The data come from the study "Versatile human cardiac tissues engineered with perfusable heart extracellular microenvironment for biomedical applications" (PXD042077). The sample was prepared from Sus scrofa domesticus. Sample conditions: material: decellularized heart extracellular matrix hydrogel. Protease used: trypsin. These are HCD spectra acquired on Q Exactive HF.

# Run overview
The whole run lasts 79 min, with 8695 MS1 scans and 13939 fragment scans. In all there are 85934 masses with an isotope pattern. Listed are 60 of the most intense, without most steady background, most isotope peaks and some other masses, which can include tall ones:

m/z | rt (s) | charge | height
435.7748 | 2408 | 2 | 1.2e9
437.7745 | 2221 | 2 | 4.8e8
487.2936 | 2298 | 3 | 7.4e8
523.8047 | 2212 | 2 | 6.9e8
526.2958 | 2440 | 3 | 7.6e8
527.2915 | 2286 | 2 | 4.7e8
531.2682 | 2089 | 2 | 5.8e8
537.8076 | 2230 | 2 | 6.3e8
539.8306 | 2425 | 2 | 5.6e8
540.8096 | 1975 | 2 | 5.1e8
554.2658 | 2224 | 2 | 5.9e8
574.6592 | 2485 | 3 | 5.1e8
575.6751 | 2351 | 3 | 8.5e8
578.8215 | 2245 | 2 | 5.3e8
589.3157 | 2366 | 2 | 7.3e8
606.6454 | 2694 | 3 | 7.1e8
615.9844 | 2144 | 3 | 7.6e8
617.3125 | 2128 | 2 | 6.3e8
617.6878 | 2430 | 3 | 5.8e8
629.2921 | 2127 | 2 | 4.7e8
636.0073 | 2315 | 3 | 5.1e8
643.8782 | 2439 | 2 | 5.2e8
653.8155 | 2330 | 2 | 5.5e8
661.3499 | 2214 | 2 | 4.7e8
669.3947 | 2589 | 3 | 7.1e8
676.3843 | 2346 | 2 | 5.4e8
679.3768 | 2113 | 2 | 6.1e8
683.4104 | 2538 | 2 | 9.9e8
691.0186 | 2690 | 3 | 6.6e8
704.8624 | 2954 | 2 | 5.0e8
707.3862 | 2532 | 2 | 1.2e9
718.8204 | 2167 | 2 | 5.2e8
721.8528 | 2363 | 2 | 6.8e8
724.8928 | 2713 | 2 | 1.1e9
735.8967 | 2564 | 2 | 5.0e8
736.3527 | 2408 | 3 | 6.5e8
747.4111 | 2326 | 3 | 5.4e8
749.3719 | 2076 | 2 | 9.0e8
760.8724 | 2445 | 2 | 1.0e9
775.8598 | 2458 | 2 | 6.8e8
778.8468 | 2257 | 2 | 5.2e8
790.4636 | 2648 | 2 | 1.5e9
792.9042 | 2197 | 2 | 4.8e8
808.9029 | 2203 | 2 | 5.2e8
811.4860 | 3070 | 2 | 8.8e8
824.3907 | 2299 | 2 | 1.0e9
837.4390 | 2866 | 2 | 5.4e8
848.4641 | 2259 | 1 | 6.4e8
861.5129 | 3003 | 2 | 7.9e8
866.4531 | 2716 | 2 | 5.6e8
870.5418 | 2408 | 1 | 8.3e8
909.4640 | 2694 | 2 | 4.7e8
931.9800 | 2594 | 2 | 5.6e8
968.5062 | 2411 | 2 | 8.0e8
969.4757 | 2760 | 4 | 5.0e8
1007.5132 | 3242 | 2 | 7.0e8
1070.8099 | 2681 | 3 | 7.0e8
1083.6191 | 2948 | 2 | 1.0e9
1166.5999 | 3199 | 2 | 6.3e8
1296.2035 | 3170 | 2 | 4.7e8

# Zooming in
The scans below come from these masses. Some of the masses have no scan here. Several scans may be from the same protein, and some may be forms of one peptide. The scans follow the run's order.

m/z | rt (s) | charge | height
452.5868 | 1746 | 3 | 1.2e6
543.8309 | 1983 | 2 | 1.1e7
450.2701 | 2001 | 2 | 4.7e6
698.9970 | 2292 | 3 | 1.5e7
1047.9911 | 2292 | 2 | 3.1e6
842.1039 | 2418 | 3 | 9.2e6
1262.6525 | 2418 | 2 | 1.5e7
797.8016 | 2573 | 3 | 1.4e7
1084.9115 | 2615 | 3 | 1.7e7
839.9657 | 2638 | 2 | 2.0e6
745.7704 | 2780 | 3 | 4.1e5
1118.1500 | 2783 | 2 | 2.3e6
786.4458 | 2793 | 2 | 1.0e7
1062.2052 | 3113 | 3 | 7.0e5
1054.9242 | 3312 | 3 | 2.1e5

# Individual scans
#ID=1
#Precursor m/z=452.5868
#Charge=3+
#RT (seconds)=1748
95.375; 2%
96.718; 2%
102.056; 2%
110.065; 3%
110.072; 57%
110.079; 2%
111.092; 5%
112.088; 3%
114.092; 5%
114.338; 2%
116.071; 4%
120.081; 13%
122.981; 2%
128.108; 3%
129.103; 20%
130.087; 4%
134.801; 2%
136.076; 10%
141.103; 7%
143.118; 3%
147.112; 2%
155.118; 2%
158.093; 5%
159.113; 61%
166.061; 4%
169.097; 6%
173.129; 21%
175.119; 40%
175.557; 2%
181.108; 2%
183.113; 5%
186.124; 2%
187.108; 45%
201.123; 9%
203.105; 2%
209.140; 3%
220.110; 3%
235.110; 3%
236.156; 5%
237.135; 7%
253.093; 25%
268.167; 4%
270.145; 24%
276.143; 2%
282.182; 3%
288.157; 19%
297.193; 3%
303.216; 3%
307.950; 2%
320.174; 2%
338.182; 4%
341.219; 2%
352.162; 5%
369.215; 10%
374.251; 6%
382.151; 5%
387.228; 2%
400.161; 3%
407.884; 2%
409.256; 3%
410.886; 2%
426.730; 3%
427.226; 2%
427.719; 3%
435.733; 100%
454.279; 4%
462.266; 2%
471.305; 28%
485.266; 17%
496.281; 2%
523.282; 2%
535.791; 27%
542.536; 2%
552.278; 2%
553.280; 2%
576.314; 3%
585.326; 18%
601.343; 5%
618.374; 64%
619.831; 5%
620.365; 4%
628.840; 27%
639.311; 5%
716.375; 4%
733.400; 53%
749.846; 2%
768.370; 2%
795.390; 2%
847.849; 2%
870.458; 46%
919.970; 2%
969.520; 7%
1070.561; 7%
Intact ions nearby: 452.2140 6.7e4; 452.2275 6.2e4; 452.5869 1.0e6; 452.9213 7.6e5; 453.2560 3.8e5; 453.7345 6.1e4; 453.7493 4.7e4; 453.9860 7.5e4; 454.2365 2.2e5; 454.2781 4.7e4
Ions assigned: y1 +R (175.119); y2 +K (303.216); y3 +A (374.251); y4 +P (471.305); y4++ (236.156); y5 +F (618.374); y6 +D (733.400); y7 +H (870.458); y7++ (435.733); y8 +V (969.520); y8++ (485.266); y9++ +T (535.791); y10++ +V (585.326); y11++ +S (628.840); b2 +VS (187.108); b4 +VT (387.228); y1-NH3 (158.093); y4-NH3 (454.279); y5-NH3 (601.343); y6-NH3 (716.375); y7-H2O++ (426.730); y10-H2O++ (576.314); y11-H2O++ (619.831); b2-H2O (169.097); b3-H2O (268.167); b4-H2O (369.215); a2 (159.113); internal VT-CO (173.129); internal VT-H2O (183.113); internal VT (201.123); internal VH-CO (209.140); internal VH (237.135); internal HD (253.093); internal SVT-H2O (270.145); internal SVT (288.157); internal PAK (297.193); internal TVH-H2O (320.174); internal TVH (338.182); internal VHD (352.162); internal HDF (400.161); immonium H (110.072); immonium R-NH3 (112.088); immonium F (120.081)
Rank 1: VSVTVHDFPAKR
Confidence in the match: firm, 99%
Protein: Complement C3 (C3, P01025)

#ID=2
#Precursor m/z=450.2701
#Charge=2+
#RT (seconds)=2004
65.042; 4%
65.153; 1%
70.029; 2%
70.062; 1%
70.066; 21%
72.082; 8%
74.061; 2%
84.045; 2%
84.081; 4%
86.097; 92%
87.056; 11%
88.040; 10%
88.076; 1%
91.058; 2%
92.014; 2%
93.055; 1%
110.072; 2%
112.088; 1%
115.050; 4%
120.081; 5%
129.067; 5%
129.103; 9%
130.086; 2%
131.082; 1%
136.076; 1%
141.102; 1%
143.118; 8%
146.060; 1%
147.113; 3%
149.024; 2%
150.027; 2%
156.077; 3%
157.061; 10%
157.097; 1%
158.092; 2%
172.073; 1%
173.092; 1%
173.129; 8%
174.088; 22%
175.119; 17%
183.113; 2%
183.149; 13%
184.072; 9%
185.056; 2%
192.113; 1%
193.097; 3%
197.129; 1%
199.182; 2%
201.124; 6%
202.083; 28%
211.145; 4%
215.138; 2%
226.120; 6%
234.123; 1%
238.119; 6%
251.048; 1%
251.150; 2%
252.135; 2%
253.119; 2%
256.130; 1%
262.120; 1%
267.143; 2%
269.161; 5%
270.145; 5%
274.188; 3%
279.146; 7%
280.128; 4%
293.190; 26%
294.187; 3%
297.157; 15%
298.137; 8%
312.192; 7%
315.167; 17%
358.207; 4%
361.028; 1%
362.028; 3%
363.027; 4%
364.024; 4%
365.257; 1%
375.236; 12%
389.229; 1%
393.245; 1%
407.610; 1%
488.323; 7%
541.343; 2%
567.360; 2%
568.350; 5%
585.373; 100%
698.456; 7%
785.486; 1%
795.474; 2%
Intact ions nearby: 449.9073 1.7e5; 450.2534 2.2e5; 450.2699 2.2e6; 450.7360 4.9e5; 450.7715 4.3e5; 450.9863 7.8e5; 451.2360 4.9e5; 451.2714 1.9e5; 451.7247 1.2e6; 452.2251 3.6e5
Ions assigned: y1 +R (175.119); y2 +V (274.188); y3 +T (375.236); y4 +I (488.323); y5 +P (585.373); y5++ (293.190); y6 +L (698.456); y7 +S (785.486); y7++ (393.245); b2 +NS (202.083); b3 +L (315.167); y1-NH3 (158.092); y3-NH3 (358.207); y5-H2O (567.360); y5-NH3 (568.350); b2-H2O (184.072); b2-NH3 (185.056); b3-H2O (297.157); b3-NH3 (298.137); a1 (87.056); a2 (174.088); internal SL-CO (173.129); internal SL-H2O (183.113); internal LP-CO (183.149); internal IT-H2O (197.129); internal SL (201.124); internal LP (211.145); internal IT (215.138); internal PIT (312.192); immonium P (70.066); immonium V (72.082); immonium T (74.061); immonium L/I (86.097); immonium R-NH3 (112.088)
Rank 1: NSLPITVR
Confidence in the match: firm, 99%
Protein: Complement C3 (C3, P01025)

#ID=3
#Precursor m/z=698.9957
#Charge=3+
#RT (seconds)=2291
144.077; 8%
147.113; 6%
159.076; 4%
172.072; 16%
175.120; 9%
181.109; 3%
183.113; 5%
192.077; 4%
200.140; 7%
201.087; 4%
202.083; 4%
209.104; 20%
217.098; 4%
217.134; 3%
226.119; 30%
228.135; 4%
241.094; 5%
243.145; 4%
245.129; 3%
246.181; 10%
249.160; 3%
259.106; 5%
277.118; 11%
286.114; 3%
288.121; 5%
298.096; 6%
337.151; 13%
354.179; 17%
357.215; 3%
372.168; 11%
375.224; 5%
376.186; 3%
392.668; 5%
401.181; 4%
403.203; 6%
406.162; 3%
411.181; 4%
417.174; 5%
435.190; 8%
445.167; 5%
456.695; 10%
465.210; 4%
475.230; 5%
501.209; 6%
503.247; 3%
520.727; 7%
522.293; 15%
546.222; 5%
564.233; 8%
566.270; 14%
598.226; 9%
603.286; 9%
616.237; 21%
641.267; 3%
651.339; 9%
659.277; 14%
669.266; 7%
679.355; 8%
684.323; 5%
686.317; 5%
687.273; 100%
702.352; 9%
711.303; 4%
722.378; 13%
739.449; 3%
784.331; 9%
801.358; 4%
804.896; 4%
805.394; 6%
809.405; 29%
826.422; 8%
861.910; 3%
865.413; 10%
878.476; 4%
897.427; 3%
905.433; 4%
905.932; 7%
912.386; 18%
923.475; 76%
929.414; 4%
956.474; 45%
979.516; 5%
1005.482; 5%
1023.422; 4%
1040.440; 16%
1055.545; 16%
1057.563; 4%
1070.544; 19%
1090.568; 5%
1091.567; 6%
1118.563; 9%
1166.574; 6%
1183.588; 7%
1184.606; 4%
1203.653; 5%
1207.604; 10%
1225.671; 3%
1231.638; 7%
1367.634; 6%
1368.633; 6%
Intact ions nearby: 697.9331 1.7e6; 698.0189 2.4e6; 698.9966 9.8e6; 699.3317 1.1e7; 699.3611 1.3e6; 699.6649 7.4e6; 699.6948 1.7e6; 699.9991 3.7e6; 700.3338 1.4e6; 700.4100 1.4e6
Ions assigned: y1 +K (147.113); y2 +V (246.181); y3 +E (375.224); y4 +F (522.293); y5 +E (651.339); y6 +A (722.378); y7 +S (809.405); y8 +F (956.474); y9 +V (1055.545); b2 +AH (209.104); b3 +Y (372.168); b4 +E (501.209); b5 +D (616.237); b6 +A (687.273); b7 +P (784.331); b7++ (392.668); b8 +Q (912.386); b8++ (456.695); b9 +Q (1040.440); b9++ (520.727); y3-H2O (357.215); y10-NH3 (1166.574); b5-H2O (598.226); b6-H2O (669.266); b9-NH3 (1023.422); a2 (181.109); a6 (659.277); internal SA (159.076); internal QV-CO (200.140); internal AE (201.087); internal PQ (226.119); internal QV (228.135); internal EF-H2O (259.106); internal EF (277.118); internal SAE (288.121); internal PQQ (354.179); internal FEV (376.186); internal EFE (406.162); internal FSAE (435.190)
Rank 1: AHYEDAPQQVFSAEFEVK
Confidence in the match: firm, 99%
Protein: Complement C3 (C3, P01025)

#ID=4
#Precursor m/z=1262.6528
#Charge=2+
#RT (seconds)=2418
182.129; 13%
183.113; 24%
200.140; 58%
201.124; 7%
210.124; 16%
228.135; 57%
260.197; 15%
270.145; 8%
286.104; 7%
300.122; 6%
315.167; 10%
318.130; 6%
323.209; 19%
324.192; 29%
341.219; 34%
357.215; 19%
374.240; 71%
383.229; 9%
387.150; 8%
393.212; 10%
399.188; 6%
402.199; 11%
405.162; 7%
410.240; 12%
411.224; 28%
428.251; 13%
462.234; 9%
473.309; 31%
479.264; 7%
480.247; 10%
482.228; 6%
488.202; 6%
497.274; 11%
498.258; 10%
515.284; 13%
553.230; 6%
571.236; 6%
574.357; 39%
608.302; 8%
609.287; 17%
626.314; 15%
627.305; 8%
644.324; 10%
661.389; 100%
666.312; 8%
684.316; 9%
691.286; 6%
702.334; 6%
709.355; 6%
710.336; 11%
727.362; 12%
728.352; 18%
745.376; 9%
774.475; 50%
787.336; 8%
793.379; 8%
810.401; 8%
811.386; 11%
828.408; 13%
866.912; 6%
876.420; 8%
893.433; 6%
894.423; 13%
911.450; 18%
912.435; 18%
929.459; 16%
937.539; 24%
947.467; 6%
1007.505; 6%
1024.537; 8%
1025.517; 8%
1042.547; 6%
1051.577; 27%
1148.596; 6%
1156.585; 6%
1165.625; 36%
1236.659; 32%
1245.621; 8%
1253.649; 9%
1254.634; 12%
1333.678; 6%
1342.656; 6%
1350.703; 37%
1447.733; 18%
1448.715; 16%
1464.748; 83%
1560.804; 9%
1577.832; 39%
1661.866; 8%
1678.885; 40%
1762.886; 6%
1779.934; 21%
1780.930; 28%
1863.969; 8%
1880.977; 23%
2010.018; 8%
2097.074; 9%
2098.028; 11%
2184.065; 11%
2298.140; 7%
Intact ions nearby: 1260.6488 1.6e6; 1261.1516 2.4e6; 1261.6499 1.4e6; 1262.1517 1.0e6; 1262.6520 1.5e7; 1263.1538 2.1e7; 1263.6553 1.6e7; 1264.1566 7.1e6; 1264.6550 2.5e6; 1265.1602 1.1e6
Ions assigned: y2 +IK (260.197); y3 +N (374.240); y4 +V (473.309); y5 +T (574.357); y6 +S (661.389); y7 +L (774.475); y8 +Y (937.539); y9 +N (1051.577); y10 +N (1165.625); y11 +A (1236.659); y12 +N (1350.703); y13 +N (1464.748); y14 +L (1577.832); y15 +T (1678.885); y16 +T (1779.934); y17 +T (1880.977); y18 +E (2010.018); y20 +SS (2184.065); b2 +QV (228.135); b3 +L (341.219); b4 +S (428.251); b5 +S (515.284); b6 +E (644.324); b7 +T (745.376); b9 +TT (947.467); y3-NH3 (357.215); y10-NH3 (1148.596); y12-NH3 (1333.678); y13-NH3 (1447.733); y14-NH3 (1560.804); y15-NH3 (1661.866); y16-NH3 (1762.886); b2-H2O (210.124); b3-H2O (323.209); b3-NH3 (324.192); b4-H2O (410.240); b4-NH3 (411.224); b5-H2O (497.274); b5-NH3 (498.258); b6-H2O (626.314); b6-NH3 (627.305); b7-H2O (727.362); b7-NH3 (728.352); b8-H2O (828.408); b9-H2O (929.459); b10-H2O (1042.547); b11-H2O (1156.585); b13-NH3 (1342.656); a2 (200.140); precursor-H2O++ (1253.649); internal LS-H2O (183.113); internal LS (201.124); internal SET-H2O (300.122); internal TVN (315.167); internal SET (318.130); internal STVN (402.199); internal SSET (405.162); y16 M+1 (1780.930)
Rank 1: QVLSSETTTLNNANNYLSTVNIK
Confidence in the match: firm, 99%
Protein: Complement C3 (C3, P01025)

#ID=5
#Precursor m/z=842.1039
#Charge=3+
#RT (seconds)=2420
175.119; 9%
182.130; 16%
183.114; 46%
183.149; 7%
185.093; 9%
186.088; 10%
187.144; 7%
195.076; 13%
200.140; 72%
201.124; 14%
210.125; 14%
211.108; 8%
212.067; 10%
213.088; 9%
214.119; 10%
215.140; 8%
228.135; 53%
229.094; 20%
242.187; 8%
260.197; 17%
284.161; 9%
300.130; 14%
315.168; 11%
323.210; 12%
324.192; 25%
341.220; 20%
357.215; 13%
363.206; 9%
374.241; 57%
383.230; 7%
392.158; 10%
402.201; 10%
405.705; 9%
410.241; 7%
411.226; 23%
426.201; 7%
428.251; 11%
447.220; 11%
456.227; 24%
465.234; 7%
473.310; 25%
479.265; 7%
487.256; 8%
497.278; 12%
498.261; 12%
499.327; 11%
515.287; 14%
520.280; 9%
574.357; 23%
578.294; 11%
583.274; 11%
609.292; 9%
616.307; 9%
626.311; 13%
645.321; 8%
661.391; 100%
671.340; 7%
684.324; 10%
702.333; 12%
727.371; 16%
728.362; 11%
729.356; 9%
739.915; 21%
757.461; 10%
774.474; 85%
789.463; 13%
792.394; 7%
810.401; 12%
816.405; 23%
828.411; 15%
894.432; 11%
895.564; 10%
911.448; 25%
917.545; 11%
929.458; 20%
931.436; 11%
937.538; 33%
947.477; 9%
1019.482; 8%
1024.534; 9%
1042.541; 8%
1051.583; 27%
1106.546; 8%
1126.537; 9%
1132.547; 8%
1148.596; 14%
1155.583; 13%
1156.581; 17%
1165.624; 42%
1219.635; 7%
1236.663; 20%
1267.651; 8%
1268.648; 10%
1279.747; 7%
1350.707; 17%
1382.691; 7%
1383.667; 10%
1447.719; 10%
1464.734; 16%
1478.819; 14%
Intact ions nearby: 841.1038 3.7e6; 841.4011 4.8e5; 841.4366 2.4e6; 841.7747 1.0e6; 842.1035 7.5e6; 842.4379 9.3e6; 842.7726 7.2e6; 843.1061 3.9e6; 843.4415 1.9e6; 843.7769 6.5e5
The same neutral mass as scan 4, at another charge and at about the same time. The peaks in common include scan 4's y5, y6, y7, y8, y9, y10, y11 and y12.
Ions assigned: y2 +IK (260.197); y3 +N (374.241); y4 +V (473.310); y5 +T (574.357); y6 +S (661.391); y7 +L (774.474); y8 +Y (937.538); y9 +N (1051.583); y10 +N (1165.624); y11 +A (1236.663); y12 +N (1350.707); b2 +QV (228.135); b3 +L (341.220); b4 +S (428.251); b5 +S (515.287); b9 (947.477); y2-H2O (242.187); y3-NH3 (357.215); y10-NH3 (1148.596); y11-NH3 (1219.635); y13-NH3 (1447.719); b2-H2O (210.125); b2-NH3 (211.108); b3-H2O (323.210); b3-NH3 (324.192); b4-H2O (410.241); b4-NH3 (411.226); b5-H2O (497.278); b5-NH3 (498.261); b6-H2O (626.311); b7-H2O (727.371); b8-H2O (828.411); b9-H2O (929.458); b10-H2O (1042.541); b11-H2O (1156.581); a2 (200.140); internal LS-H2O (183.114); internal NA (186.088); internal TL-CO (187.144); internal LS (201.124); internal VN (214.119); internal TL (215.140); internal NN (229.094); internal NNA (300.130); internal TVN (315.168); internal NNY (392.158); internal STVN (402.201); internal YLST (465.234)
Rank 1: QVLSSETTTLNNANNYLSTVNIK
Confidence in the match: firm, 99%
Protein: Complement C3 (C3, P01025)

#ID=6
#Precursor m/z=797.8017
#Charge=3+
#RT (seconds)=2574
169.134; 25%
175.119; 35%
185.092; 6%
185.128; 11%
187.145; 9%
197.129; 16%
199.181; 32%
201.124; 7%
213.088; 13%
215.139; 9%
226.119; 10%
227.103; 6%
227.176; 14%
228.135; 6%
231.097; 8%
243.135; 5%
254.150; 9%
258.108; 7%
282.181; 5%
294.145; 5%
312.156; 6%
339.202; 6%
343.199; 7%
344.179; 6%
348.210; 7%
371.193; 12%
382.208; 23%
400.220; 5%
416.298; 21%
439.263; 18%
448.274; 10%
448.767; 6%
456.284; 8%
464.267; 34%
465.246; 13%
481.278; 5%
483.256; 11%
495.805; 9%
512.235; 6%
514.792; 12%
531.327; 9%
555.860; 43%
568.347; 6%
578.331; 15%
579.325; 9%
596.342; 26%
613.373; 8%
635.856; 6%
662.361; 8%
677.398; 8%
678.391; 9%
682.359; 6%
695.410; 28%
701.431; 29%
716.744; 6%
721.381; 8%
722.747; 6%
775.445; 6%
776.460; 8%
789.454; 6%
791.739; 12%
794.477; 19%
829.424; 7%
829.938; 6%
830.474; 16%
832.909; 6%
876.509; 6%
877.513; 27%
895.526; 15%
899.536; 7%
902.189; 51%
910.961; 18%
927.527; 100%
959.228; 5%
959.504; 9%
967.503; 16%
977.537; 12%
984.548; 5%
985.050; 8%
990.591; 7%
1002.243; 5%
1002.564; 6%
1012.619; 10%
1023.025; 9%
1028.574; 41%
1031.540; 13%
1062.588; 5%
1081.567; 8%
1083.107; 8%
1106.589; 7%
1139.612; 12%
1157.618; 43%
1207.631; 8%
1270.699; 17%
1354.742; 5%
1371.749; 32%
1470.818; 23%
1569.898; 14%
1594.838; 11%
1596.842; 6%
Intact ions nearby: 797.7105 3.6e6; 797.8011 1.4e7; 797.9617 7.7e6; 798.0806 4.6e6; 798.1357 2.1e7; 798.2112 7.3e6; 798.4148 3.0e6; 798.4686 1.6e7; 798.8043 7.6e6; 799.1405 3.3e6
Ions assigned: y1 +R (175.119); y3 +IK (416.298); y4 +D (531.327); y6 +GI (701.431); y7 +E (830.474); y8 +P (927.527); y8++ (464.267); y9 +T (1028.574); y9++ (514.792); y10 +E (1157.618); y11 +I (1270.699); y11++ (635.856); y12 +T (1371.749); y13 +V (1470.818); y14 +V (1569.898); y18++ (985.050); y20++ +PV (1083.107); b2 +LL (227.176); y10-H2O (1139.612); a2 (199.181); internal PVG (254.150); internal QTI (343.199); internal TIE (344.179); internal PVGQ (382.208); internal GQTI (400.220); internal PVGQT (483.256); internal PEGID (512.235); internal PVGQTI (596.342)
Rank 1: LLPVGQTIVVTIETPEGIDIKR
Confidence in the match: firm, 99%
Protein: Complement C3 (C3, P01025)

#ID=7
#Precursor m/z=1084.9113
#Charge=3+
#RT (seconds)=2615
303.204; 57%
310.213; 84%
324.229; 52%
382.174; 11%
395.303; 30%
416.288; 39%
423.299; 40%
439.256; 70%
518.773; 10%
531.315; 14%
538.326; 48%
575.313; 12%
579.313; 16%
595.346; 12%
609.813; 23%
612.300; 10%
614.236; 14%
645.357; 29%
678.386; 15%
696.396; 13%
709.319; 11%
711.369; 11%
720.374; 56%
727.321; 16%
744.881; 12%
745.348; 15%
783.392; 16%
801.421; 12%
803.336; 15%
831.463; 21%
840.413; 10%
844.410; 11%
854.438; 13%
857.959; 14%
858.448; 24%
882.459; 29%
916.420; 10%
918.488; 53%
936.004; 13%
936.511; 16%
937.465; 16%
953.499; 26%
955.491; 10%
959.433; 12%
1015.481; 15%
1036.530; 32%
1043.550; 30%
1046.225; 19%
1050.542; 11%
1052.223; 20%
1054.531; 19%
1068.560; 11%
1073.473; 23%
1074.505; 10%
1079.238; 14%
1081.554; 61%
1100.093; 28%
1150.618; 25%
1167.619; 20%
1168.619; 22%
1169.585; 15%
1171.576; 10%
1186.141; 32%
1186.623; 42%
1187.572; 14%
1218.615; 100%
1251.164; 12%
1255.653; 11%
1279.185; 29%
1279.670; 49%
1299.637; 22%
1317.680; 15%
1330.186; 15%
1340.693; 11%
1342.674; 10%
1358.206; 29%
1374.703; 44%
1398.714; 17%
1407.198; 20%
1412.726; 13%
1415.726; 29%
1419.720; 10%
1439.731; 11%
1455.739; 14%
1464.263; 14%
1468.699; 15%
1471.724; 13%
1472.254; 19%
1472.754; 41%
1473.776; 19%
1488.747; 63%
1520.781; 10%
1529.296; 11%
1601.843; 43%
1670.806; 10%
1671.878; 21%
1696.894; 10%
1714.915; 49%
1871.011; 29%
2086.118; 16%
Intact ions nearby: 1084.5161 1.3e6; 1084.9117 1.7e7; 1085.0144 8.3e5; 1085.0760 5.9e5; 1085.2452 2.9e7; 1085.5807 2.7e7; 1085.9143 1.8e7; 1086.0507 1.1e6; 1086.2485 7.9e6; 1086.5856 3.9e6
Ions assigned: y3 +VGK (303.204); y4 +L (416.288); y5 +D (531.315); y6 +N (645.357); y8 +SV (831.463); y9 +S (918.488); y10 +Y (1081.554); y11 +H (1218.615); y11++ (609.813); y12 +V (1317.680); y13 +G (1374.703); y14 +N (1488.747); y14++ (744.881); y15 +L (1601.843); y15++ (801.421); y16 +L (1714.915); y16++ (857.959); y18 +GV (1871.011); y18++ (936.004); y20 +SQ (2086.118); y20++ (1043.550); y21++ +L (1100.093); y22++ +T (1150.618); y23++ +A (1186.141); y25++ +GE (1279.185); y27++ +GT (1358.206); y28++ +D (1415.726); y29++ +I (1472.254); b3 +VPI (310.213); b4 +I (423.299); b5 +D (538.326); b6 +G (595.346); b7 +T (696.396); b9 +GE (882.459); b10 +A (953.499); b11 +T (1054.531); b12 +L (1167.619); b15 +SQG (1439.731); y14-NH3 (1471.724); y16-H2O (1696.894); y28-NH3++ (1407.198); b7-H2O (678.386); b11-H2O (1036.530); b16-H2O (1520.781); a4 (395.303); precursor-NH3+++ (1079.238); internal PII (324.229); internal PIID (439.256); y18++ M+1 (936.511); b12 M+1 (1168.619); y29++ M+1 (1472.754)
Rank 1: VPIIDGTGEATLSQGVLLNGVHYSSVNDLVGK
Confidence in the match: firm, 99%
Protein: Complement C3 (C3, P01025)

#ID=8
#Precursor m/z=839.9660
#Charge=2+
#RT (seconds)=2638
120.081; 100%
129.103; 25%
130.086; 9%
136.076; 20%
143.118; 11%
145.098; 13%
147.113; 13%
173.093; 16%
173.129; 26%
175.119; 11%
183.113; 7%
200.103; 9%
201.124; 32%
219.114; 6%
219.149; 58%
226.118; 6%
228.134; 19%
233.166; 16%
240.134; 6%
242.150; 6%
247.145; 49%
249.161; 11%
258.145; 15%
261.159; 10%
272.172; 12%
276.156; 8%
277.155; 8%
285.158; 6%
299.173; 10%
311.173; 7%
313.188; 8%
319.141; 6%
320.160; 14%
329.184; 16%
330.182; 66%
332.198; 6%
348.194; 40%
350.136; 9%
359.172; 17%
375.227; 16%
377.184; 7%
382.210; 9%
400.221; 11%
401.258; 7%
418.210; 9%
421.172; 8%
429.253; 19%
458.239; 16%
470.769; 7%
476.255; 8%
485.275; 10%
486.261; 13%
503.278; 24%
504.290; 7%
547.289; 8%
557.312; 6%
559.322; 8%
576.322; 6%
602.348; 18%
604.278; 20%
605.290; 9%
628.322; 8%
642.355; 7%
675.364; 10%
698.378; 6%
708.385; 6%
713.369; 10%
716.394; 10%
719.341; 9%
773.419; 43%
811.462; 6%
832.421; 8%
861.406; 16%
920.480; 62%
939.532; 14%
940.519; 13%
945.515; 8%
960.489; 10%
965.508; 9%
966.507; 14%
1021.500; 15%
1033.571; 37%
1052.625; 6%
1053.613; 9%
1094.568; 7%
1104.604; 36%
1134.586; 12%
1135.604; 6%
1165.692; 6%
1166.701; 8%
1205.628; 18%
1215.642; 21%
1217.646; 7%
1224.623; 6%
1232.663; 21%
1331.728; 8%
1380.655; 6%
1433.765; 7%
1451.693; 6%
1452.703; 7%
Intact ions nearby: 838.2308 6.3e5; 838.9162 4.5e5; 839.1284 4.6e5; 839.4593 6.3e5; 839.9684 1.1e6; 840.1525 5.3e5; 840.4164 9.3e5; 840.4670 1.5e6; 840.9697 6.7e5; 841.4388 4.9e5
Ions assigned: y1 +K (147.113); y2 +E (276.156); y3 +V (375.227); y4 +Q (503.278); y5 +V (602.348); y6 +N (716.394); y7 +G (773.419); y8 +F (920.480); y9 +L (1033.571); y10 +A (1104.604); y11 +Q (1232.663); y12 +V (1331.728); b2 +FV (247.145); b3 +T (348.194); y1-H2O (129.103); y1-NH3 (130.086); y2-H2O (258.145); y4-H2O (485.275); y4-NH3 (486.261); y6-H2O (698.378); y11-NH3 (1215.642); y13-NH3++ (708.385); b3-H2O (330.182); b4-H2O (429.253); b5-H2O (557.312); b9-H2O (945.515); a2 (219.149); internal VT-CO (173.129); internal VT-H2O (183.113); internal QA (200.103); internal VT (201.124); internal VQ (228.134); internal LF-CO (233.166); internal LF (261.159); internal VQA (299.173); internal TVQ-H2O (311.173); internal QAL (313.188); internal FGN (319.141); internal TVQ (329.184); internal ALF (332.198); internal TVQA (400.221); internal FGNV (418.210); immonium F (120.081)
Rank 1: FVTVQALFGNVQVEK
Confidence in the match: firm, 99%
Protein: Complement C3 (C3, P01025)

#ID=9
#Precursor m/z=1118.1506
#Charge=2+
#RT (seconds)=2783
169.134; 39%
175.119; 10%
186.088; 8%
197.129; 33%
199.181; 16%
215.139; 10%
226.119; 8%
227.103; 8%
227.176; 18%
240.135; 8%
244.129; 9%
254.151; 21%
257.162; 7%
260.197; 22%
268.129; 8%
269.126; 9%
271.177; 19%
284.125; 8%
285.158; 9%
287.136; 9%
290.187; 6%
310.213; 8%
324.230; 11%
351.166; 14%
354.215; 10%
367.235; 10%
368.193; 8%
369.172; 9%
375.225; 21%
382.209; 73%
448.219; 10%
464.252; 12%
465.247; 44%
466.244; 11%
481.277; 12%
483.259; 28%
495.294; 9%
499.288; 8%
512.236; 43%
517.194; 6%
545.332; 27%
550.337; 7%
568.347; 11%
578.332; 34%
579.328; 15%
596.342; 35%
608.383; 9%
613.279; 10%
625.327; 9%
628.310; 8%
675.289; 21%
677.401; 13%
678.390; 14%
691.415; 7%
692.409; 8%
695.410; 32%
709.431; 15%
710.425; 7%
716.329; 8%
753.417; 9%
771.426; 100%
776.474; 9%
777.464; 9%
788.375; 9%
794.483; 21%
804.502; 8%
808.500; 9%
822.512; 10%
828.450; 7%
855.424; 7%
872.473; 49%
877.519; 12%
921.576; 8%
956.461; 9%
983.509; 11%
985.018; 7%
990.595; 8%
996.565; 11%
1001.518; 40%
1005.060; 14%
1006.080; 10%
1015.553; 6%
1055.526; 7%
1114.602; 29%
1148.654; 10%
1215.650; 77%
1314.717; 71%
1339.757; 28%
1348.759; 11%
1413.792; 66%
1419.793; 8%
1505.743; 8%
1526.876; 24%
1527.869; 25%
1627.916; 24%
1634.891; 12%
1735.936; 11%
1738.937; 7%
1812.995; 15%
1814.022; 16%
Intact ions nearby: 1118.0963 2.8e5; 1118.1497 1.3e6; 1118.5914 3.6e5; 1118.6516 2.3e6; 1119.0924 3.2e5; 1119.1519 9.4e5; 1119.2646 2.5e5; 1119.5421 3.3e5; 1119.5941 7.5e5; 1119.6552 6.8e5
Relative to scan 6, this peptide measures about 156.10 Da lighter. The peaks in common include that scan's b2. Moved by the same mass: that scan's y3 to 260.197 (y2 here), y4 to 375.225 (y3 here), y6 to 545.332 (y5 here), y8 to 771.426 (y7 here), y9 to 872.473 (y8 here).
Ions assigned: y2 +IK (260.197); y3 +D (375.225); y5 +GI (545.332); y7 +PE (771.426); y8 +T (872.473); y9 +E (1001.518); y10 +I (1114.602); y11 +T (1215.650); y12 +V (1314.717); y13 +V (1413.792); y14 +I (1526.876); y15 +T (1627.916); y17 +GQ (1812.995); y19++ +PV (1005.060); b2 +LL (227.176); b3 +P (324.230); b6 +VGQ (608.383); b7 +T (709.431); b8 +I (822.512); b9 +V (921.576); y7-H2O (753.417); y9-H2O (983.509); y16-NH3 (1738.937); b7-H2O (691.415); b8-H2O (804.502); a2 (199.181); internal PV-CO (169.134); internal GQ (186.088); internal PV (197.129); internal TI (215.139); internal PE (227.103); internal PVG (254.151); internal GQT-H2O (269.126); internal PEG (284.125); internal VGQ (285.158); internal GQT (287.136); internal LPV (310.213); internal LPVG (367.235); internal PVGQ (382.209); internal PVGQT (483.259); internal PEGID (512.236); internal PVGQTI (596.342); y14 M+1 (1527.869)
Rank 1: LLPVGQTIVVTIETPEGIDIK
Confidence in the match: firm, 99%
Protein: Complement C3 (C3, P01025)

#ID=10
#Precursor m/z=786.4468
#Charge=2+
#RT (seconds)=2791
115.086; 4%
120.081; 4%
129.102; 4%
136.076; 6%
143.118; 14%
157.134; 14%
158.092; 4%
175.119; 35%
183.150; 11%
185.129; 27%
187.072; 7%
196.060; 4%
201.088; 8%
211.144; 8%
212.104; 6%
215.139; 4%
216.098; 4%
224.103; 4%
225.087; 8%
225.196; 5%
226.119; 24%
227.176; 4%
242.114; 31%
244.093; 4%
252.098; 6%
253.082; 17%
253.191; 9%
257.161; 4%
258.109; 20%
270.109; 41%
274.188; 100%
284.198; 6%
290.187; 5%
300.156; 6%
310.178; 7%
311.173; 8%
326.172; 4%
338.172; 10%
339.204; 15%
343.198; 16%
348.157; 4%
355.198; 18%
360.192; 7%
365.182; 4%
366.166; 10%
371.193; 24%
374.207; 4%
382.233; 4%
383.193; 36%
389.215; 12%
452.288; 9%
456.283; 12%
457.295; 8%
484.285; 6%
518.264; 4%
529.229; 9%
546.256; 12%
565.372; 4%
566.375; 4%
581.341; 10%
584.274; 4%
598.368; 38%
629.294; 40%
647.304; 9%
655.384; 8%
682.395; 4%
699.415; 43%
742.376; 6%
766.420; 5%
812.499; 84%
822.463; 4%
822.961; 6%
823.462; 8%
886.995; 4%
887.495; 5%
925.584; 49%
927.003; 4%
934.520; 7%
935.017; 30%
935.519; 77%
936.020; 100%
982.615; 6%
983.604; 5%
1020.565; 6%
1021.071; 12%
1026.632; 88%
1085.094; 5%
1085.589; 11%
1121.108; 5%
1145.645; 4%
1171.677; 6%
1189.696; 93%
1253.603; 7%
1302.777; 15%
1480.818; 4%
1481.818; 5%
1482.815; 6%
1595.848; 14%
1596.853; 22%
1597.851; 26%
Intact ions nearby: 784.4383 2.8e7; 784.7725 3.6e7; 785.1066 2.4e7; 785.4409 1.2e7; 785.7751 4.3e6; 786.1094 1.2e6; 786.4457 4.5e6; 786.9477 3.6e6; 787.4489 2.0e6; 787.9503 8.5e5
Ions assigned: y1 +R (175.119); y5 (598.368); y6 +T (699.415); y7 +I (812.499); y8 +I (925.584); y9 +T (1026.632); y10 +Y (1189.696); y11 +I (1302.777); b3 +GDP (270.109); b4 +I (383.193); b5 +Y (546.256); b6 +T (647.304); y1-NH3 (158.092); y4-NH3 (484.285); y5-NH3 (581.341); y6-NH3 (682.395); y10-H2O (1171.677); b3-H2O (252.098); b4-H2O (365.182); b6-H2O (629.294); b7-H2O (742.376); a3 (242.114); a4 (355.198); a5 (518.264); internal PI-CO (183.150); internal PI (211.144); internal PN (212.104); internal TI (215.139); internal II (227.176); internal PNV (311.173); internal DPI (326.172); internal PIY (374.207); immonium Y (136.076)
Rank 1: GDPIYTIITPNVLR
Confidence in the match: good, 95%
Protein: Complement C3 (C3, P01025)

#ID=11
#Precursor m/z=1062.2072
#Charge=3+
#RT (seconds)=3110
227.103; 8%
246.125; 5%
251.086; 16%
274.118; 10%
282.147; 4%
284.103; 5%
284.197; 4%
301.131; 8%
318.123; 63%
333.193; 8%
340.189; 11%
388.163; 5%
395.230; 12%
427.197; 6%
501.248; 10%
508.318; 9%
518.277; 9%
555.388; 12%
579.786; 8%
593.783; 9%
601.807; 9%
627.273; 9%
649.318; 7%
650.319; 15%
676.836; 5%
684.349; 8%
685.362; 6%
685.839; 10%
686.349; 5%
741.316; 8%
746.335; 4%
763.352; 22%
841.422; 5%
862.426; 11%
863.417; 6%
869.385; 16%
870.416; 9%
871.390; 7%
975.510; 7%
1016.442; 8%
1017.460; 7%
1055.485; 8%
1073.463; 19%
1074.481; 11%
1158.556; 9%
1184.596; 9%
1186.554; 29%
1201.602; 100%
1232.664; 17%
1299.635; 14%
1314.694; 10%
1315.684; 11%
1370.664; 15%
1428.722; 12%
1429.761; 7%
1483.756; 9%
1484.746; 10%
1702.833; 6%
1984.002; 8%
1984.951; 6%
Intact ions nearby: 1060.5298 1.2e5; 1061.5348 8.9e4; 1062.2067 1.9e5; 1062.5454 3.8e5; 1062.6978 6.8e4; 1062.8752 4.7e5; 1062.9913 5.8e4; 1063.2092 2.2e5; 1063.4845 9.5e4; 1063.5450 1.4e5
Ions assigned: y2 +WK (333.193); y4 +GQ (518.277); y5 +M (649.318); y6 +N (763.352); y7 +V (862.426); y8 +L (975.510); y10 +PE (1201.602); y11 +I (1314.694); y12 +N (1428.722); b6 (627.273); b7 +N (741.316); b8 +Q (869.385); b9 +F (1016.442); b10 +G (1073.463); b11 +I (1186.554); b11++ (593.783); b12 +L (1299.635); b12++ (650.319); b13 +A (1370.664); b13++ (685.839); b14 +L (1483.756); b18 (1984.002); y4-NH3 (501.248); y6-NH3 (746.335); y10-NH3 (1184.596); b13-H2O++ (676.836); b16-NH3++ (870.416); a11 (1158.556); internal PE (227.103); internal SW-CO (246.125); internal SW (274.118); internal GIL (284.197); internal WN (301.131); internal IPE (340.189); internal SWN (388.163)
Rank 1: DSLSSHNQFGILALSWNIPELVNMGQWK
Confidence in the match: firm, 99%
Protein: Complement C3 (C3, P01025)

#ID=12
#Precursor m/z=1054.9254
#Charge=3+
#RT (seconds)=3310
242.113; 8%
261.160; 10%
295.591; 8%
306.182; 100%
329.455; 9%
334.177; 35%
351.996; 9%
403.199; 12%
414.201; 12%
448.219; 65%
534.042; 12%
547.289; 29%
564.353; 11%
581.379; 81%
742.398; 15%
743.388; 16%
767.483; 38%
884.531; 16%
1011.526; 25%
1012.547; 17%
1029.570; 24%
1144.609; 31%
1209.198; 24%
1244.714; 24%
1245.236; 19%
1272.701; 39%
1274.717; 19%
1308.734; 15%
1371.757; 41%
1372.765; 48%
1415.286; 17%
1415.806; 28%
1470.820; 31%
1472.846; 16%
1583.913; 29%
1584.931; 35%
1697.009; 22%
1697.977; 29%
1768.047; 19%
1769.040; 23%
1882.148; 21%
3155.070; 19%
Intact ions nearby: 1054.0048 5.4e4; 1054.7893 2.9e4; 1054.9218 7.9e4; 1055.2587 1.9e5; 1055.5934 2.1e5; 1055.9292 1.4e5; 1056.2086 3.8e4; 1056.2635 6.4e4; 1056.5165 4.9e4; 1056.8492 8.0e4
Ions assigned: y5 (581.379); y7 +SV (767.483); y9 +FD (1029.570); y10 +D (1144.609); y11 +K (1272.701); y12 +V (1371.757); y13 +V (1470.820); y14 +L (1583.913); y15 +L (1697.009); y16 +A (1768.047); y16++ (884.531); y24++ (1308.734); y26++ +NV (1415.286); b2 +(+57.02)-LY (334.177); b3 +N (448.219); b4 +V (547.289); y5-NH3 (564.353); y9-NH3 (1012.547); a2 (306.182); internal NVEA (414.201); y12 M+1 (1372.765); y16 M+1 (1769.040)
Rank 1: (+57.02)-LYNVEATSYALLALLVVKDFDSVPPIVR
Confidence in the match: speculative, 35%
Protein: a variant or close relative of Complement C3 (C3, P01025), if the peptide is right

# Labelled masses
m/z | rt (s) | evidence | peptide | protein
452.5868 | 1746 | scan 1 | VSVTVHDFPAKR | C3
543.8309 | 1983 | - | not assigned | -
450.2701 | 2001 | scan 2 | NSLPITVR | C3
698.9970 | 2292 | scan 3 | AHYEDAPQQVFSAEFEVK | C3
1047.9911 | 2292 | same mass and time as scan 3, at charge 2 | AHYEDAPQQVFSAEFEVK | C3
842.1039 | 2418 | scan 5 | QVLSSETTTLNNANNYLSTVNIK | C3
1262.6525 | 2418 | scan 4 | QVLSSETTTLNNANNYLSTVNIK | C3
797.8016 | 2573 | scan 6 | LLPVGQTIVVTIETPEGIDIKR | C3
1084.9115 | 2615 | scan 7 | VPIIDGTGEATLSQGVLLNGVHYSSVNDLVGK | C3
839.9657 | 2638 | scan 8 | FVTVQALFGNVQVEK | C3
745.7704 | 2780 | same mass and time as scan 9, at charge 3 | LLPVGQTIVVTIETPEGIDIK | C3
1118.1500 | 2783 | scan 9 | LLPVGQTIVVTIETPEGIDIK | C3
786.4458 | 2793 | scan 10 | GDPIYTIITPNVLR | C3
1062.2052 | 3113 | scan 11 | DSLSSHNQFGILALSWNIPELVNMGQWK | C3
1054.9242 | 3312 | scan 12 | (+57.02)-LYNVEATSYALLALLVVKDFDSVPPIVR (only a guess) | a variant or close relative of C3, if the peptide is right

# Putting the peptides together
- Scans 1, 2, 3, 4, 5, 6, 7, 8, 9, 10 and 11: 10 peptides of Complement C3 (C3, P01025). These scans cover residues 22-35, 55-89, 104-118, 155-204, 207-224, 290-321 and 416-423 of its 1661 residues. Scan 12 may belong here too.